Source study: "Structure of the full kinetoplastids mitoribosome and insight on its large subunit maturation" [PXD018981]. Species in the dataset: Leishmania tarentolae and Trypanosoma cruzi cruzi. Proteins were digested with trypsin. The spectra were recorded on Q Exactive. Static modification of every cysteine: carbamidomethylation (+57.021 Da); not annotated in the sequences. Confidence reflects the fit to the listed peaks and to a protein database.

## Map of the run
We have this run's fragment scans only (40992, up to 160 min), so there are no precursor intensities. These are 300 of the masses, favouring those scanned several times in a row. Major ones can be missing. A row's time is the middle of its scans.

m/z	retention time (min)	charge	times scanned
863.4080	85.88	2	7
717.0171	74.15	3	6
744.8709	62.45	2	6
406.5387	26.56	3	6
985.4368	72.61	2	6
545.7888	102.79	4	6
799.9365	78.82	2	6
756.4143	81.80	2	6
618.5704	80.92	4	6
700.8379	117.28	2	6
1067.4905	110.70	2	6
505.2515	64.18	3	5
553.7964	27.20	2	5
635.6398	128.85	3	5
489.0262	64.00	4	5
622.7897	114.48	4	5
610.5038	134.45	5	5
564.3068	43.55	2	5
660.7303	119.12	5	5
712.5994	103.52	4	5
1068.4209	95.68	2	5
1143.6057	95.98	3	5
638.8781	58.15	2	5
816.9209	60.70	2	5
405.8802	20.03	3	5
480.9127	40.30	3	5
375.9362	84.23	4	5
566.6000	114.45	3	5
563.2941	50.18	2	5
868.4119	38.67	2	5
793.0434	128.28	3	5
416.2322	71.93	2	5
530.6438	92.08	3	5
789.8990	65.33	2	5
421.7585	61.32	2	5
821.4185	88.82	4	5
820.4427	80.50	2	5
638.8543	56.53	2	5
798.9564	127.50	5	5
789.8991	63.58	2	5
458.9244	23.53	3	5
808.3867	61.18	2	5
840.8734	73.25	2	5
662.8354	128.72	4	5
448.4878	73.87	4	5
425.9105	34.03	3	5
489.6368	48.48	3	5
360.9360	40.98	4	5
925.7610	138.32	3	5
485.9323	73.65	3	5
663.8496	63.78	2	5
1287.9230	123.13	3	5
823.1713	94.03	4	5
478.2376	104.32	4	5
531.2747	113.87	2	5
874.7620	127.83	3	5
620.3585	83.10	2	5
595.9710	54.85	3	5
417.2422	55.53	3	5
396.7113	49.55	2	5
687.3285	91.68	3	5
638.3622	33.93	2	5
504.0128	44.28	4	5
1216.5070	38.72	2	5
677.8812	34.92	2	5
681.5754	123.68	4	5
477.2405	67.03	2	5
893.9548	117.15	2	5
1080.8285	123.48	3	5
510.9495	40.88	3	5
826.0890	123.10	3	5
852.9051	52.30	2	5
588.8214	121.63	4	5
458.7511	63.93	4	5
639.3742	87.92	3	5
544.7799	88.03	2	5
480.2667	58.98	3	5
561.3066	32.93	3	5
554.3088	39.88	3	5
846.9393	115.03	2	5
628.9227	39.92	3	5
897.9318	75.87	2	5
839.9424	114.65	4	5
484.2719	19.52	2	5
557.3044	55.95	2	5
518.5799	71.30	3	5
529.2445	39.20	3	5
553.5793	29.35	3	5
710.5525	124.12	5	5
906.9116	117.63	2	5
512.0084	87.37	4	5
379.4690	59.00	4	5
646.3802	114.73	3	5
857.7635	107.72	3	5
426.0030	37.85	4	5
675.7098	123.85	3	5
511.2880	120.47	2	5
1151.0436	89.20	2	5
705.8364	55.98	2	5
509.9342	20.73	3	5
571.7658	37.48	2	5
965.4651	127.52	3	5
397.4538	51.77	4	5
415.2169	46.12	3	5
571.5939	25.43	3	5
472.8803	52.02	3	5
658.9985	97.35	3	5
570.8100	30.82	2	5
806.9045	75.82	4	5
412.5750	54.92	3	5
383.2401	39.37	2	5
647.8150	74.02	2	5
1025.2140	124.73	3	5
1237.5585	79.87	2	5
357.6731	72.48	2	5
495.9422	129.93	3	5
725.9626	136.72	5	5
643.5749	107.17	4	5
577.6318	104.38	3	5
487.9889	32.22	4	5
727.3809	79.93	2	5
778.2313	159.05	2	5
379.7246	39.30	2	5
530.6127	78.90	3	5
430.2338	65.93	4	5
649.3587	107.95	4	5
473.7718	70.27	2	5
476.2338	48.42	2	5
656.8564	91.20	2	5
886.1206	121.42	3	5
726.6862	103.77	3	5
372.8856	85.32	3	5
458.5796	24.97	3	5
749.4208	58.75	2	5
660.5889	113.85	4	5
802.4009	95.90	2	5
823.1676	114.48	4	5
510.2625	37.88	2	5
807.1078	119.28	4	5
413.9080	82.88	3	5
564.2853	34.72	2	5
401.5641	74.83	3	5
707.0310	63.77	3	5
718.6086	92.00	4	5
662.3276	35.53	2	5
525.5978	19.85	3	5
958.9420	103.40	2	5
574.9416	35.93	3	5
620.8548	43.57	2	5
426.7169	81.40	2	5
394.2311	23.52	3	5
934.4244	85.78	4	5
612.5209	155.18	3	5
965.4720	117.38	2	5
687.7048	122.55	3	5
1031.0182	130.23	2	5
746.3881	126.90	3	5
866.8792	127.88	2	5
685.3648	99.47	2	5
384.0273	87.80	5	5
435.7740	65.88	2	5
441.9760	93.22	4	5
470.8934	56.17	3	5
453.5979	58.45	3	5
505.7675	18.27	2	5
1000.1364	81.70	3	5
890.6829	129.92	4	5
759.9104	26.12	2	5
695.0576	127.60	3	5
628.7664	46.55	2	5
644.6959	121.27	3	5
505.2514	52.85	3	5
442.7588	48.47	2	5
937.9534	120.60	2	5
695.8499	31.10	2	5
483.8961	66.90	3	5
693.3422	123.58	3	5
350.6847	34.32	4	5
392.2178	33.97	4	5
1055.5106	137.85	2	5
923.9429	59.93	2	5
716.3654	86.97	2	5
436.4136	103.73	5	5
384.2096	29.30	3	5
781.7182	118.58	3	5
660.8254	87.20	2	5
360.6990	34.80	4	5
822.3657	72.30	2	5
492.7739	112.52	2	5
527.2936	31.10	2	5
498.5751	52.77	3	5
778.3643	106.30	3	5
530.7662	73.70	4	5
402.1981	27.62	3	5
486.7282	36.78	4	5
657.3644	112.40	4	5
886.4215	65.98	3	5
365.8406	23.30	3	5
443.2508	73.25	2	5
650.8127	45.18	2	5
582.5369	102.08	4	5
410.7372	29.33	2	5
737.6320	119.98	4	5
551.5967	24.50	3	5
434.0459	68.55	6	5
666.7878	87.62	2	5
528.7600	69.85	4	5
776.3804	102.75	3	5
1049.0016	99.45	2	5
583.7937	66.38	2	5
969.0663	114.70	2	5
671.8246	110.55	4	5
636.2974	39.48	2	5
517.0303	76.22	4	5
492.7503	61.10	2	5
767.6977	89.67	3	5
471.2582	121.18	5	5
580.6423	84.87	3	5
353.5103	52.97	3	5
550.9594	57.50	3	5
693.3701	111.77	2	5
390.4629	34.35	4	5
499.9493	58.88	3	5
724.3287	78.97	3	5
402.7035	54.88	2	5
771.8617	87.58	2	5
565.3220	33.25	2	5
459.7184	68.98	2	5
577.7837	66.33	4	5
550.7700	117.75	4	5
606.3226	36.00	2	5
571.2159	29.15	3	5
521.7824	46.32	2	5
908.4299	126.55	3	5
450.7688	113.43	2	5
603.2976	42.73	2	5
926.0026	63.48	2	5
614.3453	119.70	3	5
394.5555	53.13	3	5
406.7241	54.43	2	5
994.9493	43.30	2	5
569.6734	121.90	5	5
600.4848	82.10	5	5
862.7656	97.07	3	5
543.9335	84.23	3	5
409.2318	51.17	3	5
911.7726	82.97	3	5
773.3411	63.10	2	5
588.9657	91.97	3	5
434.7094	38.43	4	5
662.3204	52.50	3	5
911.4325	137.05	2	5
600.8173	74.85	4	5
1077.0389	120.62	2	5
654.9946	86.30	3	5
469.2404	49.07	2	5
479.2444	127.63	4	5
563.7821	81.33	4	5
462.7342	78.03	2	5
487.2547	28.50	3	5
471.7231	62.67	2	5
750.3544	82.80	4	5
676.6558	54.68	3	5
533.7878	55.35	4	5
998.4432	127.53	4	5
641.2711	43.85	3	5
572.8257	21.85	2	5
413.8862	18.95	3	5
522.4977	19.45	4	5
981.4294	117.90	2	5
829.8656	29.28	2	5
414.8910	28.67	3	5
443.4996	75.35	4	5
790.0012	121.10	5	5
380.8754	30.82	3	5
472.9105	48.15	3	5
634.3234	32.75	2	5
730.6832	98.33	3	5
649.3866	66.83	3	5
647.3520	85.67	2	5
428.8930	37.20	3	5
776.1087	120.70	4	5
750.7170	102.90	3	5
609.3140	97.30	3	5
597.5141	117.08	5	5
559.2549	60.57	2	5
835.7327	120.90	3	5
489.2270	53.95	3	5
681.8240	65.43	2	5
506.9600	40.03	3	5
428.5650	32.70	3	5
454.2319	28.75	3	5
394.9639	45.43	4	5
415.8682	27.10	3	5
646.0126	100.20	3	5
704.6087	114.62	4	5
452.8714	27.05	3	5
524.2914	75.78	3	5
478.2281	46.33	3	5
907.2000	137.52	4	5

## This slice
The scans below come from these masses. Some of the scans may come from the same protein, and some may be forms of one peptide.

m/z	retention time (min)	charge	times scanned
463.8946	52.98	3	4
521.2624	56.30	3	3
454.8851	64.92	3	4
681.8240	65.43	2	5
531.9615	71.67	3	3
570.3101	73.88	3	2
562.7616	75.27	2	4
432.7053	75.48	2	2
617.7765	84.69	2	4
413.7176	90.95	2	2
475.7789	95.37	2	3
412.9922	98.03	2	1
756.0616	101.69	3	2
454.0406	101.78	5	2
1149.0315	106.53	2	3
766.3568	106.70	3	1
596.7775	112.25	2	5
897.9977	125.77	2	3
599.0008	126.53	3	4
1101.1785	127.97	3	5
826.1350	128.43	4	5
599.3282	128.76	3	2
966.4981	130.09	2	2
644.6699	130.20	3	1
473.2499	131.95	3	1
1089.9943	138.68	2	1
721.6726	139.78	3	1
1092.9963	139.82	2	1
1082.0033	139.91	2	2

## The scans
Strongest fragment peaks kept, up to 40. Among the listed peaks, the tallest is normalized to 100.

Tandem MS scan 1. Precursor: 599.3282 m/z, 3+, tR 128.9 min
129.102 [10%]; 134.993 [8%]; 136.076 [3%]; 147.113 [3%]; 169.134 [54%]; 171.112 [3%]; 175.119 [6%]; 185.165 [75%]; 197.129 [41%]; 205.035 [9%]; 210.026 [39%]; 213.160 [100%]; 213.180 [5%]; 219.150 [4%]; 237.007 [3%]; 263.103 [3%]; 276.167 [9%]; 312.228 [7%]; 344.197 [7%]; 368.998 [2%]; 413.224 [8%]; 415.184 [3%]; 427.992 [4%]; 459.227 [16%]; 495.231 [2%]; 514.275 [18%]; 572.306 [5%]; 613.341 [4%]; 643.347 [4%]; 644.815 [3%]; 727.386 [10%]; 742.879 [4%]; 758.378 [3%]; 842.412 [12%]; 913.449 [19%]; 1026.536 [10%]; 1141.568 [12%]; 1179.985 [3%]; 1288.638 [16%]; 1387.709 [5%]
Peptide candidates:
- IVVPVFDLAN(deam)NVTHTR - 0.95
From: Large ribosomal subunit protein uL4m (LtaPh_1112600, A0A640KBE3)
Explained peaks:
ion	m/z
int(VP-CO)	169.134
y1	175.119
a2	185.165
int(VP)	197.129
b2	213.160
int(FD)	263.103
y2	276.167
b3	312.228
int(PVF)	344.197
y3	413.224
int(DLAN(deam))	415.184
int(PVFD)	459.227
y4	514.275
int(PVFDL)	572.306
y5	613.341
int(PVFDLA)	643.347
y11++	644.815
y6	727.386
y13++	742.879
y7	842.412
y8	913.449
y9	1026.536
y10	1141.568
y11	1288.638
y12	1387.709

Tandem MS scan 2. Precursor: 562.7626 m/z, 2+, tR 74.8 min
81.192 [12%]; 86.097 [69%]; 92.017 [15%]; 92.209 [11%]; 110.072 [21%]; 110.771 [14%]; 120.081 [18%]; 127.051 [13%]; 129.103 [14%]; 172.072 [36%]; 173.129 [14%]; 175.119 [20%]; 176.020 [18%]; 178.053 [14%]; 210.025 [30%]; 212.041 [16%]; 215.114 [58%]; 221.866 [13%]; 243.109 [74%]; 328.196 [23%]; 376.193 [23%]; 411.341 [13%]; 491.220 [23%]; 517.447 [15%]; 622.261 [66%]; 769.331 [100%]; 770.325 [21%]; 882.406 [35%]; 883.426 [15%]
Peptide candidates:
- GGGALFMDGGSR - 0.99
From: Large ribosomal subunit protein uL4m (LtaPh_1112600, A0A640KBE3)
Explained peaks:
ion	m/z
imm(L/I)	86.097
imm(F)	120.081
b3	172.072
y1	175.119
a4	215.114
b4	243.109
y4	376.193
y5	491.220
y6	622.261
y7	769.331
y8	882.406

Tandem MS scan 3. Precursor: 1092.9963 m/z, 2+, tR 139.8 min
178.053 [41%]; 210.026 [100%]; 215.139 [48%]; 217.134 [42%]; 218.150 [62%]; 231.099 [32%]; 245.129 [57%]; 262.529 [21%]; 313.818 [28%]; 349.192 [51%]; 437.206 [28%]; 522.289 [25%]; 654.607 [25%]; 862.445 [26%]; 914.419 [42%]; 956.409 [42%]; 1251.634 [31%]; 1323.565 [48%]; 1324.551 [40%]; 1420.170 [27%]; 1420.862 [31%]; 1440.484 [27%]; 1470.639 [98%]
Peptide candidates:
- ELDPFIFGFYPETEEMAK plus a sodium ion in place of a proton (+21.982 Da), site not determined - 0.40
- something unlisted - 0.60
From: Large ribosomal subunit protein uL4m (LtaPh_1112600, A0A640KBE3), if the peptide is right
Explained peaks:
ion	m/z
a2	215.139
int(PF-CO)	217.134
y2	218.150
int(TE)	231.099
int(PF)	245.129
y3	349.192
b4-H2O	437.206
b7	862.445
y15++	914.419
y8	956.409
y11	1323.565
y12	1470.639

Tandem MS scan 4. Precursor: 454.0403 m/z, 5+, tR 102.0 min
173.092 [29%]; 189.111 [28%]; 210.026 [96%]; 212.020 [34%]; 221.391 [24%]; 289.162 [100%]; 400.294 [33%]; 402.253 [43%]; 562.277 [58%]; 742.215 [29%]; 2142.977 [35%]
Peptide candidates:
- TADNRIIDHIQAVKECIGGR - 0.60
- something unlisted - 0.40
From: Ribosomal protein S8 (LtaPh_1808100, A0A640KDX6), if the peptide is right
Explained peaks:
ion	m/z
b2	173.092
y3	289.162
y4	402.253
y5	562.277

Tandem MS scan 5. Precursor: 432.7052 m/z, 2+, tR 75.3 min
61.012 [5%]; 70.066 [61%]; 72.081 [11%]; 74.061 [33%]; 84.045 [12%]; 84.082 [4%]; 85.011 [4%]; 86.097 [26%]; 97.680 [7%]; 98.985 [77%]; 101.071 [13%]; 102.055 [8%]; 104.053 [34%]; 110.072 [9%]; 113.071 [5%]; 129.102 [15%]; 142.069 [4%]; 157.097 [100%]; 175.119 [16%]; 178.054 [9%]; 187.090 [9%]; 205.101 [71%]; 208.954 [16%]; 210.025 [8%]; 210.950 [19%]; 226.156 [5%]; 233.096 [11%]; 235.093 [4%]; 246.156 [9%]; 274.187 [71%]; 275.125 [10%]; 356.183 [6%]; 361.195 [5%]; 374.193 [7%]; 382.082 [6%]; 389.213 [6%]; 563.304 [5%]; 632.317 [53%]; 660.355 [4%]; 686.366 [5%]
Peptide candidates:
- TMGWDVR - 0.98
From: Large ribosomal subunit protein uL4m (LtaPh_1112600, A0A640KBE3)
Explained peaks:
ion	m/z
imm(V)	72.081
a1	74.061
imm(M)	104.053
y1	175.119
a2	205.101
b2	233.096
y2	274.187
y3	389.213
y5	632.317

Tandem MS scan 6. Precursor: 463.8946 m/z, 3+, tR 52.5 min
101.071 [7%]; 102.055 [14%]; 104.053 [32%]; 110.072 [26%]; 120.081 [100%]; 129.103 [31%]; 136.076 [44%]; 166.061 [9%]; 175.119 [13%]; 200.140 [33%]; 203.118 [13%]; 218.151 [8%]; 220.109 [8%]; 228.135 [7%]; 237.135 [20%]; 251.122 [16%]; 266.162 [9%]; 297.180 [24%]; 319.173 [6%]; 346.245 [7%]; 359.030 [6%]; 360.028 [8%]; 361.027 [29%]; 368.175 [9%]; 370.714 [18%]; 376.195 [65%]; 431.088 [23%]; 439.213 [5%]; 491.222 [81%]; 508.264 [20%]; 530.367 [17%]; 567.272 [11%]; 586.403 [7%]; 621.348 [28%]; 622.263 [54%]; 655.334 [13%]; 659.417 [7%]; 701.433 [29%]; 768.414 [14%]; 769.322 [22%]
Relative to scan 2, this peptide measures about 265.15 Da heavier. Shared peaks include scan 2's y1, y4, y5 and y6. Shifted by that mass: scan 2's b4 to 508.264 (b6 here).
Peptide candidates:
- HKGGGALFMDGGSR - 0.99
From: Large ribosomal subunit protein uL4m (LtaPh_1112600, A0A640KBE3)
Explained peaks:
ion	m/z
imm(M)	104.053
imm(H)	110.072
imm(F)	120.081
y1	175.119
b2	266.162
y3	319.173
y4	376.195
y5	491.222
b6	508.264
b7	621.348
y6	622.263
b8	768.414

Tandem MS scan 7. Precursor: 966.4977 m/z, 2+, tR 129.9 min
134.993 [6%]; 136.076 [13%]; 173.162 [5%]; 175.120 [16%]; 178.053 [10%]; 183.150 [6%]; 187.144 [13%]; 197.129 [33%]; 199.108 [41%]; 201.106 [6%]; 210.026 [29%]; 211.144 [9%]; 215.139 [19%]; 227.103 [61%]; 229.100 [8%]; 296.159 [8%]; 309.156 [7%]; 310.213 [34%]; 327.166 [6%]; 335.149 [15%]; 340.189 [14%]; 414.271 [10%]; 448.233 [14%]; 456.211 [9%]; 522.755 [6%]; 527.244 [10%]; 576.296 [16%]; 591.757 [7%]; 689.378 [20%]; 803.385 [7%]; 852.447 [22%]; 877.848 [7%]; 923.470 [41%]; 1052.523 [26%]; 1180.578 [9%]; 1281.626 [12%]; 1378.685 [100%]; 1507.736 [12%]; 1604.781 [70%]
Peptide candidates:
- LTLPEPTQEAYLQLCR - 0.99
From: Large ribosomal subunit protein uL4m (LtaPh_1112600, A0A640KBE3)
Explained peaks:
ion	m/z
imm(Y)	136.076
y1	175.120
int(LP-CO)	183.150
a2	187.144
b2-H2O	197.129
int(PT)	199.108
int(LP)	211.144
b2	215.139
int(PE)	227.103
int(PTQ-H2O)	309.156
b3-H2O	310.213
int(PTQ)	327.166
y2	335.149
int(LPE)	340.189
y3	448.233
int(EPTQ)	456.211
int(PTQEA)	527.244
y4	576.296
y5	689.378
y6	852.447
y7	923.470
y8	1052.523
y9	1180.578
y10	1281.626
y11	1378.685
y12	1507.736
y13	1604.781

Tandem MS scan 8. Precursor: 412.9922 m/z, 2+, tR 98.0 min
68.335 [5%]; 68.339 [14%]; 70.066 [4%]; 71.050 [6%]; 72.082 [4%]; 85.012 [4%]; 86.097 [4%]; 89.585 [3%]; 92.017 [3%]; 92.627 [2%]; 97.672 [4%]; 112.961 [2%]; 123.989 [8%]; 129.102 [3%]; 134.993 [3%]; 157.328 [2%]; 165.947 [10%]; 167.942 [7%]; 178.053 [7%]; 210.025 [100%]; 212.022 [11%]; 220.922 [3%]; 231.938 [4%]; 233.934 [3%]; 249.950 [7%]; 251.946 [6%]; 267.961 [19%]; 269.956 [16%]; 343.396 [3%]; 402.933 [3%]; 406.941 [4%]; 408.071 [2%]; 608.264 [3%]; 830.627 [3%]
Peptide candidates: no reliable match

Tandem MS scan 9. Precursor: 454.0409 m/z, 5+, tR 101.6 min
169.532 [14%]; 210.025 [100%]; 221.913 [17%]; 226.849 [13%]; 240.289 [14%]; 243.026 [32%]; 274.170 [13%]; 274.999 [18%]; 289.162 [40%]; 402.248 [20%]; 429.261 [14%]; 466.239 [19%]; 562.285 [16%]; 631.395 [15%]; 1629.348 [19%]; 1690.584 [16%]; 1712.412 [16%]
Peptide candidates:
- TADNRIIDHIQAVKECIGGR - 0.60
- something unlisted - 0.40
From: Ribosomal protein S8 (LtaPh_1808100, A0A640KDX6), if the peptide is right
Explained peaks:
ion	m/z
y3	289.162
y4	402.248
y5	562.285

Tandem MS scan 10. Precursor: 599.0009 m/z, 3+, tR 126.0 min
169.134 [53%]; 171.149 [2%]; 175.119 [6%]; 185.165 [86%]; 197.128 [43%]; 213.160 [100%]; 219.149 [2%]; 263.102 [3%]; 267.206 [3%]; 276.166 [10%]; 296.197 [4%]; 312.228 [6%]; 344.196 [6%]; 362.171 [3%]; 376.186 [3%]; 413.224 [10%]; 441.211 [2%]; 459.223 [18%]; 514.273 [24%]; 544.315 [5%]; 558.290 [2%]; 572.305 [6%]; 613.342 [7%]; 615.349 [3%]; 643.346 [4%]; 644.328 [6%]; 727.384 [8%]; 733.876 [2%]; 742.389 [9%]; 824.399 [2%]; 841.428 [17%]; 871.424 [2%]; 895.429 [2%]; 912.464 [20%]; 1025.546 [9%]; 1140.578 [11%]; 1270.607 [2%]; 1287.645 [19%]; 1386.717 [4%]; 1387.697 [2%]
Compared with scan 1, the neutral mass is about 0.98 Da lighter. Shared peaks include that scan's b2, b3, y1, y2, y3, y4, y5 and y6. Moved by the same mass: that scan's y7 to 841.428, y8 to 912.464, y9 to 1025.546, y10 to 1140.578, y11 to 1287.645.
Peptide candidates:
- IVVPVFDLANNVTHTR - 0.99
From: Large ribosomal subunit protein uL4m (LtaPh_1112600, A0A640KBE3)
Explained peaks:
ion	m/z
int(VP-CO)	169.134
y1	175.119
a2	185.165
int(VP)	197.128
b2	213.160
int(FD)	263.102
y2	276.166
int(VVP)	296.197
b3	312.228
int(PVF)	344.196
int(VFD)	362.171
int(FDL)	376.186
y3	413.224
int(PVFD)	459.223
y4	514.273
int(PVFDL)	572.305
y5	613.342
int(PVFDLA)	643.346
y11++	644.328
y6	727.384
y13-NH3++	733.876
y13++	742.389
y7-NH3	824.399
y7	841.428
y8-NH3	895.429
y8	912.464
y9	1025.546
y10	1140.578
y11-NH3	1270.607
y11	1287.645
y12	1386.717

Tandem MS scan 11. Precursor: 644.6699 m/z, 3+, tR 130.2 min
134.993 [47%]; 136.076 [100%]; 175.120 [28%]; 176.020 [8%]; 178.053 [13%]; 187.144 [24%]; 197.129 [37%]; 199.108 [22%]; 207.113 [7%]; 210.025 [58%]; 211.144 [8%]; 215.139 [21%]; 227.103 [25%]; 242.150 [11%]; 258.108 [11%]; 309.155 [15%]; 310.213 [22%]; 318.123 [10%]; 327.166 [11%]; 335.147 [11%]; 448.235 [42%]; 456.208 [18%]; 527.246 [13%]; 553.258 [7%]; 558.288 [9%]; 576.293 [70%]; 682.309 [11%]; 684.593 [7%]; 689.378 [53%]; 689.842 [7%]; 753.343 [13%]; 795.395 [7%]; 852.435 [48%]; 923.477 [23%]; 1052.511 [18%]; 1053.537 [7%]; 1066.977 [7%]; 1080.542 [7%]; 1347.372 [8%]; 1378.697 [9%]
The same neutral mass as scan 7, at another charge and at about the same time. The peaks in common include scan 7's y2, y3, y4, y5, y6, y7, y8 and y11.
Peptide candidates:
- LTLPEPTQEAYLQLCR - 0.99
From: Large ribosomal subunit protein uL4m (LtaPh_1112600, A0A640KBE3)
Explained peaks:
ion	m/z
imm(Y)	136.076
y1	175.120
a2	187.144
b2-H2O	197.129
int(PT)	199.108
int(LP)	211.144
b2	215.139
int(PE)	227.103
int(LQ)	242.150
int(QE)	258.108
int(PTQ-H2O)	309.155
b3-H2O	310.213
y2-NH3	318.123
int(PTQ)	327.166
y2	335.147
y3	448.235
int(EPTQ)	456.208
int(PTQEA)	527.246
int(PEPTQ)	553.258
y4	576.293
int(PEPTQE)	682.309
y5	689.378
y11++	689.842
y6	852.435
y7	923.477
y8	1052.511
b10	1080.542
y11	1378.697

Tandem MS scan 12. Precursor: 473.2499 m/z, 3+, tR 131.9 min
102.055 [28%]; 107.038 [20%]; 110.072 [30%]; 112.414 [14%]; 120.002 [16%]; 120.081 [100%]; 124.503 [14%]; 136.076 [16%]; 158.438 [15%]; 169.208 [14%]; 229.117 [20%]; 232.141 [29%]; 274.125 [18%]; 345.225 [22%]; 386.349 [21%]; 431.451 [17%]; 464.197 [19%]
Peptide candidates: no peptide assigned

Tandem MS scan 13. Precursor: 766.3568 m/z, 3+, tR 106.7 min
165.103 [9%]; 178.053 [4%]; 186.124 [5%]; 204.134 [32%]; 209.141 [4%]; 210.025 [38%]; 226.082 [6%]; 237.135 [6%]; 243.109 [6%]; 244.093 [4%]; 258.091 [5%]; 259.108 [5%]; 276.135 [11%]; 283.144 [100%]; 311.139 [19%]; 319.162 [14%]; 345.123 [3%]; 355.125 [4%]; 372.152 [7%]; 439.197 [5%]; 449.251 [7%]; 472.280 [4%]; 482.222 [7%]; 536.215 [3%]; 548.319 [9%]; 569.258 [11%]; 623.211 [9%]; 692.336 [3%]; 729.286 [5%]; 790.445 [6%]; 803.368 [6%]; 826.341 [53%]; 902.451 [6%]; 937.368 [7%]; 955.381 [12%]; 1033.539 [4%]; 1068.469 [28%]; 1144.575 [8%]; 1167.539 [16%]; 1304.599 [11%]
Peptide candidates:
- YFQNEPTLHVIEPCSYDGK - 0.99
From: Ribosomal protein S8 (LtaPh_1808100, A0A640KDX6)
Explained peaks:
ion	m/z
y2-H2O	186.124
y2	204.134
int(HV-CO)	209.141
int(NE-H2O)	226.082
int(HV)	237.135
int(QN)	243.109
int(NE)	244.093
int(PC)	258.091
int(FQ)	276.135
a2	283.144
b2	311.139
y3	319.162
int(PCS)	345.123
int(QNE)	372.152
b3	439.197
int(PTLH)	449.251
y4	482.222
b4-NH3	536.215
int(PTLHV)	548.319
y5	569.258
int(PCSYD)	623.211
y6	729.286
y7	826.341
y8-H2O	937.368
y8	955.381
y9	1068.469
y10	1167.539
y11	1304.599

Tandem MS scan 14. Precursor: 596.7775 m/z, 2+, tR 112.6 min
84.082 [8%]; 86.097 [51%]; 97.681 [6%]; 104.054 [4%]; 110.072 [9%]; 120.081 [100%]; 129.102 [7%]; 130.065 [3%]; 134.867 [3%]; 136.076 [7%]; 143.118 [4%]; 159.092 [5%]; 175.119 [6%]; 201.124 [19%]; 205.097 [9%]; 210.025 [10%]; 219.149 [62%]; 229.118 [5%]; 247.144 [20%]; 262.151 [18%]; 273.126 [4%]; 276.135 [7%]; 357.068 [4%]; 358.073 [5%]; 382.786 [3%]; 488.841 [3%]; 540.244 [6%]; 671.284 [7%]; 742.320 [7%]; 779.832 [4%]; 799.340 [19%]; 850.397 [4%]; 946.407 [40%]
Peptide candidates:
- FVFGAMYDSR - 0.99
From: Large ribosomal subunit protein uL4m (LtaPh_1112600, A0A640KBE3)
Explained peaks:
ion	m/z
imm(M)	104.054
imm(F)	120.081
imm(Y)	136.076
y1	175.119
int(FG)	205.097
a2	219.149
b2	247.144
y2	262.151
int(FGA)	276.135
y4	540.244
y5	671.284
y6	742.320
y7	799.340
y8	946.407

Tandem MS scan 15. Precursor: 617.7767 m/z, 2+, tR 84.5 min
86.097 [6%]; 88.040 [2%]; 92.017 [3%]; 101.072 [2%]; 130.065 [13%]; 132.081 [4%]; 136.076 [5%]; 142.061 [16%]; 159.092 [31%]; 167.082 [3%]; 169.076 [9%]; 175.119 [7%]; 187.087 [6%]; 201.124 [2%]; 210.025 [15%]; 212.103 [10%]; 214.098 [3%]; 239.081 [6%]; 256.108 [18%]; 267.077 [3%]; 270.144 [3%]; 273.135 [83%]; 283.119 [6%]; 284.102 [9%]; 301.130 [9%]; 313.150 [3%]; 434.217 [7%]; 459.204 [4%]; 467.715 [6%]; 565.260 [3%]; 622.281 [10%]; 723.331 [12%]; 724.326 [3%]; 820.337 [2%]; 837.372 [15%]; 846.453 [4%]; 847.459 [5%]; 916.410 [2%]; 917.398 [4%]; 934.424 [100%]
Peptide candidates:
- NWPNTGMGMAR - 0.99
From: Large ribosomal subunit protein uL4m (LtaPh_1112600, A0A640KBE3)
Explained peaks:
ion	m/z
imm(W)	159.092
y1	175.119
int(PN)	212.103
a2	273.135
b2-H2O	283.119
b2-NH3	284.102
b2	301.130
int(PNT)	313.150
y4	434.217
y9-NH3++	459.204
y9++	467.715
y5	565.260
y6	622.281
y7	723.331
y8-NH3	820.337
y8	837.372
y9-H2O	916.410
y9-NH3	917.398
y9	934.424

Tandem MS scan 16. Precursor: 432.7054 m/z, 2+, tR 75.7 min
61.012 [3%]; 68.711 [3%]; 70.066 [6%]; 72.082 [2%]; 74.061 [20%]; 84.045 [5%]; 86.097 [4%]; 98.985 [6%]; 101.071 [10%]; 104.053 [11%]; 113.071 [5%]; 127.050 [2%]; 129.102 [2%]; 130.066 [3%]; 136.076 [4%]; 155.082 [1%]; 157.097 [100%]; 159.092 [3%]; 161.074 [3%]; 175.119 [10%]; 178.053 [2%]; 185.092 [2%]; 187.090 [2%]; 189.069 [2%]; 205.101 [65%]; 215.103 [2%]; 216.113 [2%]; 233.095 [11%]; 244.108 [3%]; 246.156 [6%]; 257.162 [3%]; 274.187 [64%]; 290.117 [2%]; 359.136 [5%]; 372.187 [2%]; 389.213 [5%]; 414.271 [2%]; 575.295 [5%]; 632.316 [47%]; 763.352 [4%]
The same precursor as scan 5 and at about the same time. Recurring here: that scan's b2, y1, y2, y3 and y5.
Peptide candidates:
- TMGWDVR - 0.99
From: Large ribosomal subunit protein uL4m (LtaPh_1112600, A0A640KBE3)
Explained peaks:
ion	m/z
imm(V)	72.082
a1	74.061
imm(M)	104.053
imm(W)	159.092
int(MG-CO)	161.074
y1	175.119
int(MG)	189.069
a2	205.101
int(DV)	215.103
int(GW-CO)	216.113
b2	233.095
int(GW)	244.108
y2-NH3	257.162
y2	274.187
b3	290.117
int(GWD)	359.136
y3-NH3	372.187
y3	389.213
y4	575.295
y5	632.316
y6	763.352

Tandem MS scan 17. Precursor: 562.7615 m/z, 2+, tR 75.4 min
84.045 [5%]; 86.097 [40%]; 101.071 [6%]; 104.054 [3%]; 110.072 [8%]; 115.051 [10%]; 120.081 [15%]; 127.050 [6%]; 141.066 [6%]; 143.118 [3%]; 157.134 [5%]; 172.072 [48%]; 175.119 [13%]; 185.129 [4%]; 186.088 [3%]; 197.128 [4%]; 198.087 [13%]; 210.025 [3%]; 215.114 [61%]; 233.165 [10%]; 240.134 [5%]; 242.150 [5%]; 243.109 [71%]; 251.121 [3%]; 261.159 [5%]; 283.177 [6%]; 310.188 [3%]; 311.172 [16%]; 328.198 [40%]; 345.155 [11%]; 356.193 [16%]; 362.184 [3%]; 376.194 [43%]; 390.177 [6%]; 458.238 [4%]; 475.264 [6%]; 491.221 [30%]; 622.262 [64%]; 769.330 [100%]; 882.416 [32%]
The same precursor as scan 2. Shared peaks include that scan's b3, b4, y1, y4, y5, y6, y7 and y8.
Peptide candidates:
- GGGALFMDGGSR - 0.99
From: Large ribosomal subunit protein uL4m (LtaPh_1112600, A0A640KBE3)
Explained peaks:
ion	m/z
imm(L/I)	86.097
imm(M)	104.054
b2	115.051
imm(F)	120.081
int(AL-CO)	157.134
b3	172.072
y1	175.119
int(AL)	185.129
int(GGA)	186.088
a4	215.114
int(LF-CO)	233.165
int(GAL)	242.150
b4	243.109
int(LF)	261.159
a5	328.198
b5	356.193
y4	376.194
y5	491.221
y6	622.262
y7	769.330
y8	882.416

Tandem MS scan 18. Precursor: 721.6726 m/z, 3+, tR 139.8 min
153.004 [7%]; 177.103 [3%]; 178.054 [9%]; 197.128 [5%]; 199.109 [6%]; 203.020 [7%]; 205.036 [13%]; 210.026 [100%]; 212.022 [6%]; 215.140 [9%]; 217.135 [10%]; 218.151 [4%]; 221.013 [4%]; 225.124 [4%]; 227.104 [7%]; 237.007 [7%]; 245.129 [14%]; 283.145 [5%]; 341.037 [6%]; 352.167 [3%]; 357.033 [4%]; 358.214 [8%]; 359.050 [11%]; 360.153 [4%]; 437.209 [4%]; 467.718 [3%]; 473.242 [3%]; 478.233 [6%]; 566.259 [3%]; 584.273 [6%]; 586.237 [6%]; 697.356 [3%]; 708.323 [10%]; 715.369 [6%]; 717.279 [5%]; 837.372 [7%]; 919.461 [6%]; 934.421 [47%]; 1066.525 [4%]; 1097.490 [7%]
Peptide candidates:
- ELDPFIFGFYPETEEMAK - 0.90
From: Large ribosomal subunit protein uL4m (LtaPh_1112600, A0A640KBE3)
Explained peaks:
ion	m/z
a2	215.140
y2	218.151
b2-H2O	225.124
int(FGF)	352.167
int(PFI)	358.214
b4-H2O	437.209
y8++	467.718
int(LDPF)	473.242
y4	478.233
b5-H2O	584.273
int(PETEE)	586.237
b6-H2O	697.356
y6	708.323
b6	715.369
int(PETEEM)	717.279
y7	837.372
b8	919.461
y8	934.421
b9	1066.525
y9	1097.490

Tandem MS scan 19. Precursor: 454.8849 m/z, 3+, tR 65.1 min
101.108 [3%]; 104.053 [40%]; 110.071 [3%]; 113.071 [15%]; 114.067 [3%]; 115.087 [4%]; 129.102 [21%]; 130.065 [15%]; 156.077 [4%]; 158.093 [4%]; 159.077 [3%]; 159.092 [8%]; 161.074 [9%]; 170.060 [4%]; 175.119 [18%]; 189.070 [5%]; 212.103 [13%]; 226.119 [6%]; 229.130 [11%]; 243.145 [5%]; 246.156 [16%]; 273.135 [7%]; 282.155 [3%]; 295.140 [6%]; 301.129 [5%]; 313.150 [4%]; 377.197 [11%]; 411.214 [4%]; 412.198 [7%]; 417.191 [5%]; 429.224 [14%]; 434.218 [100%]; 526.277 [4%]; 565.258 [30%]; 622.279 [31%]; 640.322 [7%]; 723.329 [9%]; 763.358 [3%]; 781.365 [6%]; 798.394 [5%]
Relative to scan 15, this peptide measures about 128.09 Da heavier. Recurring here: that scan's y1, y4, y5, y6 and y7. Moved by the same mass: that scan's b2 to 429.224 (b3 here).
Peptide candidates:
- KNWPNTGMGMAR - 0.99
From: Large ribosomal subunit protein uL4m (LtaPh_1112600, A0A640KBE3)
Explained peaks:
ion	m/z
a1	101.108
imm(M)	104.053
b2-H2O++	113.071
y1-NH3	158.093
int(TG)	159.077
imm(W)	159.092
int(GM-CO)	161.074
y1	175.119
int(GM)	189.070
int(PN)	212.103
b2-NH3	226.119
y2-NH3	229.130
b2	243.145
y2	246.156
int(NW-CO)	273.135
int(PNT-H2O)	295.140
int(NW)	301.129
int(PNT)	313.150
y3	377.197
b3-H2O	411.214
b3-NH3	412.198
y4-NH3	417.191
b3	429.224
y4	434.218
b4	526.277
y5	565.258
y6	622.279
b5	640.322
y7	723.329
b7-NH3	781.365
b7	798.394

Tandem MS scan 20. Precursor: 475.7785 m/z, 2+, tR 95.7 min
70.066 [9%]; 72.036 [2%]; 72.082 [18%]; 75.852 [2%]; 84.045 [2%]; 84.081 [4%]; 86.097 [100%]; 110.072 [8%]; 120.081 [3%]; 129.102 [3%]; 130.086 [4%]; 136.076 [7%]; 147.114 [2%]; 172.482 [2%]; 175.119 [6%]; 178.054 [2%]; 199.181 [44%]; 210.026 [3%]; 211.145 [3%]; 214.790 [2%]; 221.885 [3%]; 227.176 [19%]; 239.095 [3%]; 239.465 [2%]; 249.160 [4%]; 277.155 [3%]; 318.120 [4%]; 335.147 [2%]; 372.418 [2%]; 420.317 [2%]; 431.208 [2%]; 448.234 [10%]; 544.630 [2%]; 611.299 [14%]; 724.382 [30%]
Peptide candidates:
- LIIYICR - 0.99
From: Ribosomal protein S8 (LtaPh_1808100, A0A640KDX6)
Explained peaks:
ion	m/z
imm(L/I)	86.097
imm(Y)	136.076
y1	175.119
a2	199.181
b2	227.176
int(IY-CO)	249.160
int(IY)	277.155
y2-NH3	318.120
y2	335.147
y3-NH3	431.208
y3	448.234
y4	611.299
y5	724.382

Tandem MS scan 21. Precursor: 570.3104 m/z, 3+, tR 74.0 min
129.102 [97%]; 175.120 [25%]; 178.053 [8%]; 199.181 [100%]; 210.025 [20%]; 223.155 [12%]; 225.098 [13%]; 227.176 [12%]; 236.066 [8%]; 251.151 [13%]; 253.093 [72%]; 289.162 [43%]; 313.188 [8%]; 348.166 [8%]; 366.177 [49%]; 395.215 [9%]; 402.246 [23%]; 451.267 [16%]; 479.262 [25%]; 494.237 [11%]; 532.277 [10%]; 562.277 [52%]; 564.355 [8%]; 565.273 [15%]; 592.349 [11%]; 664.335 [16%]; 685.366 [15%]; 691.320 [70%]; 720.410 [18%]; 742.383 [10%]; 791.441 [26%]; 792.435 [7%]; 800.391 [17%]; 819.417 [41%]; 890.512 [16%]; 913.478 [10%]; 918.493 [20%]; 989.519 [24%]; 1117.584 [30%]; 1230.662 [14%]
Peptide candidates:
- IIDHIQAVKECIGGR - 0.99
From: Ribosomal protein S8 (LtaPh_1808100, A0A640KDX6)
Explained peaks:
ion	m/z
y1	175.120
a2	199.181
int(HI-CO)	223.155
int(DH-CO)	225.098
b2	227.176
int(HI)	251.151
int(DH)	253.093
y3	289.162
int(IQA)	313.188
int(IDH)	366.177
y4	402.246
a4	451.267
b4	479.262
int(DHIQ)	494.237
y5	562.277
a5	564.355
b5	592.349
y6	691.320
b6	720.410
b7	791.441
y7	819.417
b8	890.512
y8	918.493
y9	989.519
y10	1117.584
y11	1230.662
Likely interfering peptide: TRHHMMIDGEINPR, charge 3, m/z 569.61; its peaks: b3 395.215, b4 532.277, y6 685.366, y7 800.391, y8 913.478

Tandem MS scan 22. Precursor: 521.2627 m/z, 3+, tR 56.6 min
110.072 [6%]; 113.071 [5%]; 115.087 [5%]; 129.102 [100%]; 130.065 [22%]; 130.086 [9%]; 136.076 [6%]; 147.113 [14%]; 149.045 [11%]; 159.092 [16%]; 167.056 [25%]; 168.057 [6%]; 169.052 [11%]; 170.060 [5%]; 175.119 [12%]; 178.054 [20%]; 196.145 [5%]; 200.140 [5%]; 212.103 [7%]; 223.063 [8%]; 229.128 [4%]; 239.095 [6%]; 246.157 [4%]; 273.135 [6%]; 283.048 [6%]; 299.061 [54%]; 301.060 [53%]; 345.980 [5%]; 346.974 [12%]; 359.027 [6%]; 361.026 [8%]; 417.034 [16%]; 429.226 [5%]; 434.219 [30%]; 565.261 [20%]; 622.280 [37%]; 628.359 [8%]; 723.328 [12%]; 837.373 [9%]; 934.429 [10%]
Against scan 19, this peptide measures about 199.13 Da heavier. Shared peaks include that scan's y1, y2, y4, y5, y6 and y7. Moved by the same mass: that scan's b3 to 628.359 (b5 here).
Peptide candidates:
- AKKNWPNTGMGMAR - 0.99
From: Large ribosomal subunit protein uL4m (LtaPh_1112600, A0A640KBE3)
Explained peaks:
ion	m/z
imm(W)	159.092
y1	175.119
b2	200.140
y2-NH3	229.128
y2	246.157
int(KNW)	429.226
y4	434.219
y5	565.261
y6	622.280
b5	628.359
y7	723.328
y8	837.373
y9	934.429

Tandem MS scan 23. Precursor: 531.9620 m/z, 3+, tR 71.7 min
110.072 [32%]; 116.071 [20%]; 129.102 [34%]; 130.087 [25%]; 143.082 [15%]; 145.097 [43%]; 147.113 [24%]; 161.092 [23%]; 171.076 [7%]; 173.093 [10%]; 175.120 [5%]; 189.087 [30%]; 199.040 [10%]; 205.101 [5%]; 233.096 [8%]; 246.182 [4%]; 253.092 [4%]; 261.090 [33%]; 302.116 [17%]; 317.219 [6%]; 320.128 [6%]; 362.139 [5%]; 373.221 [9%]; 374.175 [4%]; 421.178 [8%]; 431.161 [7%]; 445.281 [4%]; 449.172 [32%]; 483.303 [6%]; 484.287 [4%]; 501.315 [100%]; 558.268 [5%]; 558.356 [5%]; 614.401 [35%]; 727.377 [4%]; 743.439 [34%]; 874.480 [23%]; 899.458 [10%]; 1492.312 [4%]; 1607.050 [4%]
Peptide candidates:
- TADNRIIDHIQAVK - 0.99
From: Ribosomal protein S8 (LtaPh_1808100, A0A640KDX6)
Explained peaks:
ion	m/z
imm(H)	110.072
y1-H2O	129.102
y1-NH3	130.087
a2	145.097
y1	147.113
b2	173.093
y2	246.182
y3	317.219
y4	445.281
b5	558.268
y5	558.356
b8	899.458

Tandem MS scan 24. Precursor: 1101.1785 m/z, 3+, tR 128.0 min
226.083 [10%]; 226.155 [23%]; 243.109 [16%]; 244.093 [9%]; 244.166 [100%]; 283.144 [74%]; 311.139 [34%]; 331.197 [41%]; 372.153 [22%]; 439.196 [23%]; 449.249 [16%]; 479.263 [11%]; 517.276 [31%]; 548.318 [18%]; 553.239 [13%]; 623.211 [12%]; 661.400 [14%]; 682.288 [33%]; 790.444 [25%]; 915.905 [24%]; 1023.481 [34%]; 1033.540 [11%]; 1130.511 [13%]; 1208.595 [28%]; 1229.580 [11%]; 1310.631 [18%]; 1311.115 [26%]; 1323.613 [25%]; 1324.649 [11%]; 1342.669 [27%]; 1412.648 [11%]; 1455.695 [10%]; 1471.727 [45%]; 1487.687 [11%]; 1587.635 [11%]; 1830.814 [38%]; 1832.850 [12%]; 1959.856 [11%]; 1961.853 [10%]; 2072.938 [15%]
Relative to scan 13, this peptide measures about 1004.47 Da heavier. Shared peaks include scan 13's b2 and b3. Moved by the same mass: that scan's y2 to 1208.595 (y10 here), y3 to 1323.613 (y11 here), y7 to 1830.814 (y15 here), y8 to 1959.856 (y16 here), y9 to 2072.938 (y17 here).
Peptide candidates:
- YFQNEPTLHVIEPCSYDGKTEFEWSPK - 0.99
From: Ribosomal protein S8 (LtaPh_1808100, A0A640KDX6)
Explained peaks:
ion	m/z
int(NE-H2O)	226.083
y2-H2O	226.155
int(QN)	243.109
int(NE)	244.093
y2	244.166
a2	283.144
b2	311.139
y3	331.197
int(QNE)	372.153
b3	439.196
int(PTLH)	449.249
int(HVIE)	479.263
y4	517.276
int(PTLHV)	548.318
b4	553.239
int(PCSYD)	623.211
int(PTLHVI)	661.400
b5	682.288
y15++	915.905
y8	1023.481
b9	1130.511
y10	1208.595
b10	1229.580
y22++	1310.631
y11	1323.613
b11-H2O	1324.649
b11	1342.669
b12	1471.727
y25-NH3++	1487.687
y15	1830.814
y16	1959.856
b16-NH3	1961.853
y17	2072.938

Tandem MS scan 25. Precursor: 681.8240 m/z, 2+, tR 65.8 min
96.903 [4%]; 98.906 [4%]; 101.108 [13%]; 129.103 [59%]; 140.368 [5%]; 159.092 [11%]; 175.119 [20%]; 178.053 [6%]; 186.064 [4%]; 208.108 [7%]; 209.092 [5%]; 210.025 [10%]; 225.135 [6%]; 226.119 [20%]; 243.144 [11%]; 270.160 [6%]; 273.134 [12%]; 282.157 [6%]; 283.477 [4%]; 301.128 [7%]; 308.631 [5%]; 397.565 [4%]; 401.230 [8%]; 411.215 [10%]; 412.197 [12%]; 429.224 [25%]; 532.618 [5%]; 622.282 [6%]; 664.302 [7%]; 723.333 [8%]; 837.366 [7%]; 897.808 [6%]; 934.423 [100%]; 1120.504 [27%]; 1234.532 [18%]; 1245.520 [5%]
Same neutral mass as scan 19, in a different charge state. The peaks in common include that scan's b2, b3, y1, y6 and y7.
Peptide candidates:
- KNWPNTGMGMAR - 0.99
From: Large ribosomal subunit protein uL4m (LtaPh_1112600, A0A640KBE3)
Explained peaks:
ion	m/z
a1	101.108
imm(W)	159.092
y1	175.119
b2-H2O	225.135
b2-NH3	226.119
b2	243.144
int(NW-CO)	273.134
int(NW)	301.128
a3	401.230
b3-H2O	411.215
b3-NH3	412.197
b3	429.224
y6	622.282
y7	723.333
y8	837.366
y9	934.423
y10	1120.504
y11	1234.532

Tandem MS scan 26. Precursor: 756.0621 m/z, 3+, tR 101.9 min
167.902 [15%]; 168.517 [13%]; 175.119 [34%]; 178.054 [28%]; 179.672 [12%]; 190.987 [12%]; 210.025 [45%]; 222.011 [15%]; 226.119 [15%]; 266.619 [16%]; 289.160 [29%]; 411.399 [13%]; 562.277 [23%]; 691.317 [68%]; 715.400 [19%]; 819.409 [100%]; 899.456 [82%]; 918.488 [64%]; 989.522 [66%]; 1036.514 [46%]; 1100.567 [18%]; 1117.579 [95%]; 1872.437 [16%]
Relative to scan 21, this peptide measures about 557.26 Da heavier. Recurring here: that scan's y1, y3, y5, y6, y7, y8, y9 and y10. Shifted by that mass: scan 21's b4 to 1036.514 (b9 here).
Peptide candidates:
- TADNRIIDHIQAVKECIGGR - 0.99
From: Ribosomal protein S8 (LtaPh_1808100, A0A640KDX6)
Explained peaks:
ion	m/z
y1	175.119
y3	289.160
y5	562.277
y6	691.317
y7	819.409
b8	899.456
y8	918.488
y9	989.522
b9	1036.514
y10-NH3	1100.567
y10	1117.579

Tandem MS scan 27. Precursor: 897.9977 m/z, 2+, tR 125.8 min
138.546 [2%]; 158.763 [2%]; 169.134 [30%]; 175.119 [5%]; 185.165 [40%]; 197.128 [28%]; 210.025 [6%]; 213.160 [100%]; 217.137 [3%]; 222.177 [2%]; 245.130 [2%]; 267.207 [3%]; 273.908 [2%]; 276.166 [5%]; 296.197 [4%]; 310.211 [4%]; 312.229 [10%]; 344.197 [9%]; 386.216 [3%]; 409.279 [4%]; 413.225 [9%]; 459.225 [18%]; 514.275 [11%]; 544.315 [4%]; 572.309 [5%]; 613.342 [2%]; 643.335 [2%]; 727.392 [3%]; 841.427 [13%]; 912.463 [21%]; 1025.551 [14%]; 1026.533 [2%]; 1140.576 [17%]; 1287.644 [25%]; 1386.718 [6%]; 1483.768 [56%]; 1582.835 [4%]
The same neutral mass as scan 10, at another charge and at about the same time. The peaks in common include that scan's y5, y6, y7, y8, y9, y10, y11 and y12.
Peptide candidates:
- IVVPVFDLANNVTHTR - 0.99
From: Large ribosomal subunit protein uL4m (LtaPh_1112600, A0A640KBE3)
Explained peaks:
ion	m/z
int(VP-CO)	169.134
y1	175.119
a2	185.165
int(VP)	197.128
b2	213.160
y2	276.166
int(VVP)	296.197
b3	312.229
int(PVF)	344.197
b4	409.279
y3	413.225
int(PVFD)	459.225
y4	514.275
int(PVFDL)	572.309
y5	613.342
y6	727.392
y7	841.427
y8	912.463
y9	1025.551
y10	1140.576
y11	1287.644
y12	1386.718
y13	1483.768
y14	1582.835

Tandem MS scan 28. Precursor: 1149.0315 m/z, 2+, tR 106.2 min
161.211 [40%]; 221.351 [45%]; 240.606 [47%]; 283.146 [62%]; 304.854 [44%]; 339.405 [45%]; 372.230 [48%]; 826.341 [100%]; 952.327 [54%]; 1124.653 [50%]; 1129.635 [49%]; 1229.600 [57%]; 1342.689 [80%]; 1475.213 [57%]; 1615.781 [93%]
Against scan 24, this peptide measures about 1004.47 Da lighter. Recurring here: that scan's b10 and b11. Moved by the same mass: that scan's y15 to 826.341 (y7 here).
Peptide candidates:
- YFQNEPTLHVIEPCSYDGK - 0.60
- something unlisted - 0.40
From: Ribosomal protein S8 (LtaPh_1808100, A0A640KDX6), if the peptide is right
Explained peaks:
ion	m/z
a2	283.146
y7	826.341
b10	1229.600
b11	1342.689
y14	1615.781

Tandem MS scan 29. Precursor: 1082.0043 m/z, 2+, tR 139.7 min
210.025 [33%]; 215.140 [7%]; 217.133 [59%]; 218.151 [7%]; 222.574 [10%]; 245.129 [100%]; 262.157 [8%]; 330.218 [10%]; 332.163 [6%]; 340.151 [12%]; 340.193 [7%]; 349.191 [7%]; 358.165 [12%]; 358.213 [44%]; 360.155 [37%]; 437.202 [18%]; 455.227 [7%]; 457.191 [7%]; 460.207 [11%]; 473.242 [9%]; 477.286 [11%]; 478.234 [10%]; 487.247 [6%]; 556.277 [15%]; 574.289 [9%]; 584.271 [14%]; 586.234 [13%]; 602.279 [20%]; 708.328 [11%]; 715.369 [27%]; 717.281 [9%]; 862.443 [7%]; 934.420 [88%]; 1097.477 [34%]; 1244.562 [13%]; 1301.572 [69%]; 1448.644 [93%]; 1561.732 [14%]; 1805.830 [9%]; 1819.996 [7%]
The same neutral mass as scan 18, at another charge and at about the same time. The peaks in common include scan 18's b6, y2, y4, y6, y8 and y9.
Peptide candidates:
- ELDPFIFGFYPETEEMAK - 0.99
From: Large ribosomal subunit protein uL4m (LtaPh_1112600, A0A640KBE3)
Explained peaks:
ion	m/z
a2	215.140
int(PF-CO)	217.133
y2	218.151
int(PF)	245.129
y3-NH3	332.163
b3-H2O	340.151
y3	349.191
b3	358.165
int(PFI)	358.213
int(DPF)	360.155
b4-H2O	437.202
int(PETE)	457.191
int(LDPF)	473.242
y4	478.234
a5	574.289
b5-H2O	584.271
int(PETEE)	586.234
b5	602.279
y6	708.328
b6	715.369
int(PETEEM)	717.281
b7	862.443
y8	934.420
y9	1097.477
y10	1244.562
y11	1301.572
y12	1448.644
y13	1561.732
y15	1805.830

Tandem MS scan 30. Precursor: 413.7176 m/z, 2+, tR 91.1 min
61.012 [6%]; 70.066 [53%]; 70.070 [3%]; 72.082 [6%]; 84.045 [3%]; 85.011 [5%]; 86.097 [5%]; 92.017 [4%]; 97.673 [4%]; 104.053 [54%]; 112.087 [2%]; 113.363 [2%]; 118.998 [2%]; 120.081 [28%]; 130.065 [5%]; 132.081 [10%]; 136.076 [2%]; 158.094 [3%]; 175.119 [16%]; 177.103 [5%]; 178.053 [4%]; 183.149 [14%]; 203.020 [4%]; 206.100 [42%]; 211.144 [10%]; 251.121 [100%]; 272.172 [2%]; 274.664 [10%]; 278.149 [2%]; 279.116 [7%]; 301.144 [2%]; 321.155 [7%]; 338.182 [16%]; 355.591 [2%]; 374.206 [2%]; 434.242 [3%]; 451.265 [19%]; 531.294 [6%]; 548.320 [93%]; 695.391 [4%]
Peptide candidates: unknown

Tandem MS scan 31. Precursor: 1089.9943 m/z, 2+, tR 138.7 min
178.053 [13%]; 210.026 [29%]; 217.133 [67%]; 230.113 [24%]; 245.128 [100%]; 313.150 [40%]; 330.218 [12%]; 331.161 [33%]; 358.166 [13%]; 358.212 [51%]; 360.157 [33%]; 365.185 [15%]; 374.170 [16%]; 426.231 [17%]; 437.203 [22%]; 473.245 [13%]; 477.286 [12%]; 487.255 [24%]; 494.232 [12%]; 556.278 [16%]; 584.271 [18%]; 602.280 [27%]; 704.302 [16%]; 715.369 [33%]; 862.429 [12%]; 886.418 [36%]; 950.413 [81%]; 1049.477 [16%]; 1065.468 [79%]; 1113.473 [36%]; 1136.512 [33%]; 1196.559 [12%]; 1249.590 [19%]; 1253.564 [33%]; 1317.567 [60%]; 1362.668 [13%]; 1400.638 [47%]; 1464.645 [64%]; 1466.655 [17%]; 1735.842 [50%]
Compared with scan 18, this peptide measures about 15.98 Da heavier. Recurring here: scan 18's b6. Moved by the same mass: that scan's y8 to 950.413, y9 to 1113.473.
Peptide candidates:
- ELDPFIFGFYPETEEM(ox)AK - 0.90
From: Large ribosomal subunit protein uL4m (LtaPh_1112600, A0A640KBE3)
Explained peaks:
ion	m/z
b3	358.166
int(PFI)	358.212
int(DPF)	360.157
y3	365.185
b4-H2O	437.203
y4	494.232
b5-H2O	584.271
b5	602.280
b6	715.369
b7	862.429
y8-CH4SO	886.418
y8	950.413
y9-CH4SO	1049.477
y9	1113.473
y11-CH4SO	1253.564
y11	1317.567
y12-CH4SO	1400.638
y12	1464.645

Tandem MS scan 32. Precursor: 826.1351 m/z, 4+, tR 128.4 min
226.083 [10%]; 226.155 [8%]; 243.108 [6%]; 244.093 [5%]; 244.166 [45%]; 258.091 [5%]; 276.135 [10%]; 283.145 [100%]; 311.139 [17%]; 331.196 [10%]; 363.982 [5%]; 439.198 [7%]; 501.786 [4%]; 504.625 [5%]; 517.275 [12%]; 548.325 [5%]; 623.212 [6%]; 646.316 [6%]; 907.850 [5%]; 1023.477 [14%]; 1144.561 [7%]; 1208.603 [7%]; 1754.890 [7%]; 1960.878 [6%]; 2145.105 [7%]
The same neutral mass as scan 24, in a different charge state and at about the same time. Recurring here: that scan's b2, b3, y2, y3, y4, y8 and y10.
Peptide candidates:
- YFQNEPTLHVIEPCSYDGKTEFEWSPK - 0.90
From: Ribosomal protein S8 (LtaPh_1808100, A0A640KDX6)
Explained peaks:
ion	m/z
int(NE-H2O)	226.083
y2-H2O	226.155
int(QN)	243.108
int(NE)	244.093
y2	244.166
int(PC)	258.091
int(FQ)	276.135
a2	283.145
b2	311.139
y3	331.196
b3	439.198
y4	517.275
int(PCSYD)	623.212
y5	646.316
y8	1023.477
y10	1208.603
b16-H2O	1960.878

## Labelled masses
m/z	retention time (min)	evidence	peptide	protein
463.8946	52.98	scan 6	HKGGGALFMDGGSR	Large ribosomal subunit protein uL4m (A0A640KBE3)
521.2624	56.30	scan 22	AKKNWPNTGMGMAR	Large ribosomal subunit protein uL4m (A0A640KBE3)
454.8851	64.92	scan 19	KNWPNTGMGMAR	Large ribosomal subunit protein uL4m (A0A640KBE3)
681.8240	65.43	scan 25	KNWPNTGMGMAR	Large ribosomal subunit protein uL4m (A0A640KBE3)
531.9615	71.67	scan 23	TADNRIIDHIQAVK	Ribosomal protein S8 (A0A640KDX6)
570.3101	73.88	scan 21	IIDHIQAVKECIGGR	Ribosomal protein S8 (A0A640KDX6)
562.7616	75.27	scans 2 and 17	GGGALFMDGGSR	Large ribosomal subunit protein uL4m (A0A640KBE3)
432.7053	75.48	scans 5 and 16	TMGWDVR	Large ribosomal subunit protein uL4m (A0A640KBE3)
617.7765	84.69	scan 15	NWPNTGMGMAR	Large ribosomal subunit protein uL4m (A0A640KBE3)
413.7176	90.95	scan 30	no label	-
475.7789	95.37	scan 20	LIIYICR	Ribosomal protein S8 (A0A640KDX6)
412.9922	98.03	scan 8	no label	-
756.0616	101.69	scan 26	TADNRIIDHIQAVKECIGGR	Ribosomal protein S8 (A0A640KDX6)
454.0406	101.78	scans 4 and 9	TADNRIIDHIQAVKECIGGR (uncertain)	Ribosomal protein S8 (A0A640KDX6), if the peptide is right
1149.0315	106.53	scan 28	YFQNEPTLHVIEPCSYDGK (uncertain)	Ribosomal protein S8 (A0A640KDX6), if the peptide is right
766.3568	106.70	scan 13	YFQNEPTLHVIEPCSYDGK	Ribosomal protein S8 (A0A640KDX6)
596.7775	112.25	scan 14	FVFGAMYDSR	Large ribosomal subunit protein uL4m (A0A640KBE3)
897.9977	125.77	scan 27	IVVPVFDLANNVTHTR	Large ribosomal subunit protein uL4m (A0A640KBE3)
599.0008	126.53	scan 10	IVVPVFDLANNVTHTR	Large ribosomal subunit protein uL4m (A0A640KBE3)
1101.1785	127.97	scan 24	YFQNEPTLHVIEPCSYDGKTEFEWSPK	Ribosomal protein S8 (A0A640KDX6)
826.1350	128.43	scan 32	YFQNEPTLHVIEPCSYDGKTEFEWSPK	Ribosomal protein S8 (A0A640KDX6)
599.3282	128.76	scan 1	IVVPVFDLAN(deam)NVTHTR	Large ribosomal subunit protein uL4m (A0A640KBE3)
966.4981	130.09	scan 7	LTLPEPTQEAYLQLCR	Large ribosomal subunit protein uL4m (A0A640KBE3)
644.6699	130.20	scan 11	LTLPEPTQEAYLQLCR	Large ribosomal subunit protein uL4m (A0A640KBE3)
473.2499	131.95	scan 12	no label	-
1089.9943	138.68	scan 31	ELDPFIFGFYPETEEM(ox)AK	Large ribosomal subunit protein uL4m (A0A640KBE3)
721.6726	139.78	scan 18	ELDPFIFGFYPETEEMAK	Large ribosomal subunit protein uL4m (A0A640KBE3)
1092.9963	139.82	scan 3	ELDPFIFGFYPETEEMAK plus a sodium ion in place of a proton (+21.982 Da), site not determined (only a guess)	Large ribosomal subunit protein uL4m (A0A640KBE3), if the peptide is right
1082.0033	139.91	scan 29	ELDPFIFGFYPETEEMAK	Large ribosomal subunit protein uL4m (A0A640KBE3)

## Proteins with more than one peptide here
- Scans 1, 2, 5, 6, 7, 10, 11, 14, 15, 16, 17, 18, 19, 22, 25, 27, 29 and 31: 10 peptides of Large ribosomal subunit protein uL4m (LtaPh_1112600, A0A640KBE3). These scans cover residues 18-27, 112-145, 172-185 and 241-277 of its 458 residues. Scan 3 may belong here too.
- Scans 13, 20, 21, 23, 24, 26 and 32: 6 peptides of Ribosomal protein S8 (LtaPh_1808100, A0A640KDX6). These scans cover residues 232-258 and 273-299 of its 305 residues. Scans 4, 9 and 28 may belong here too.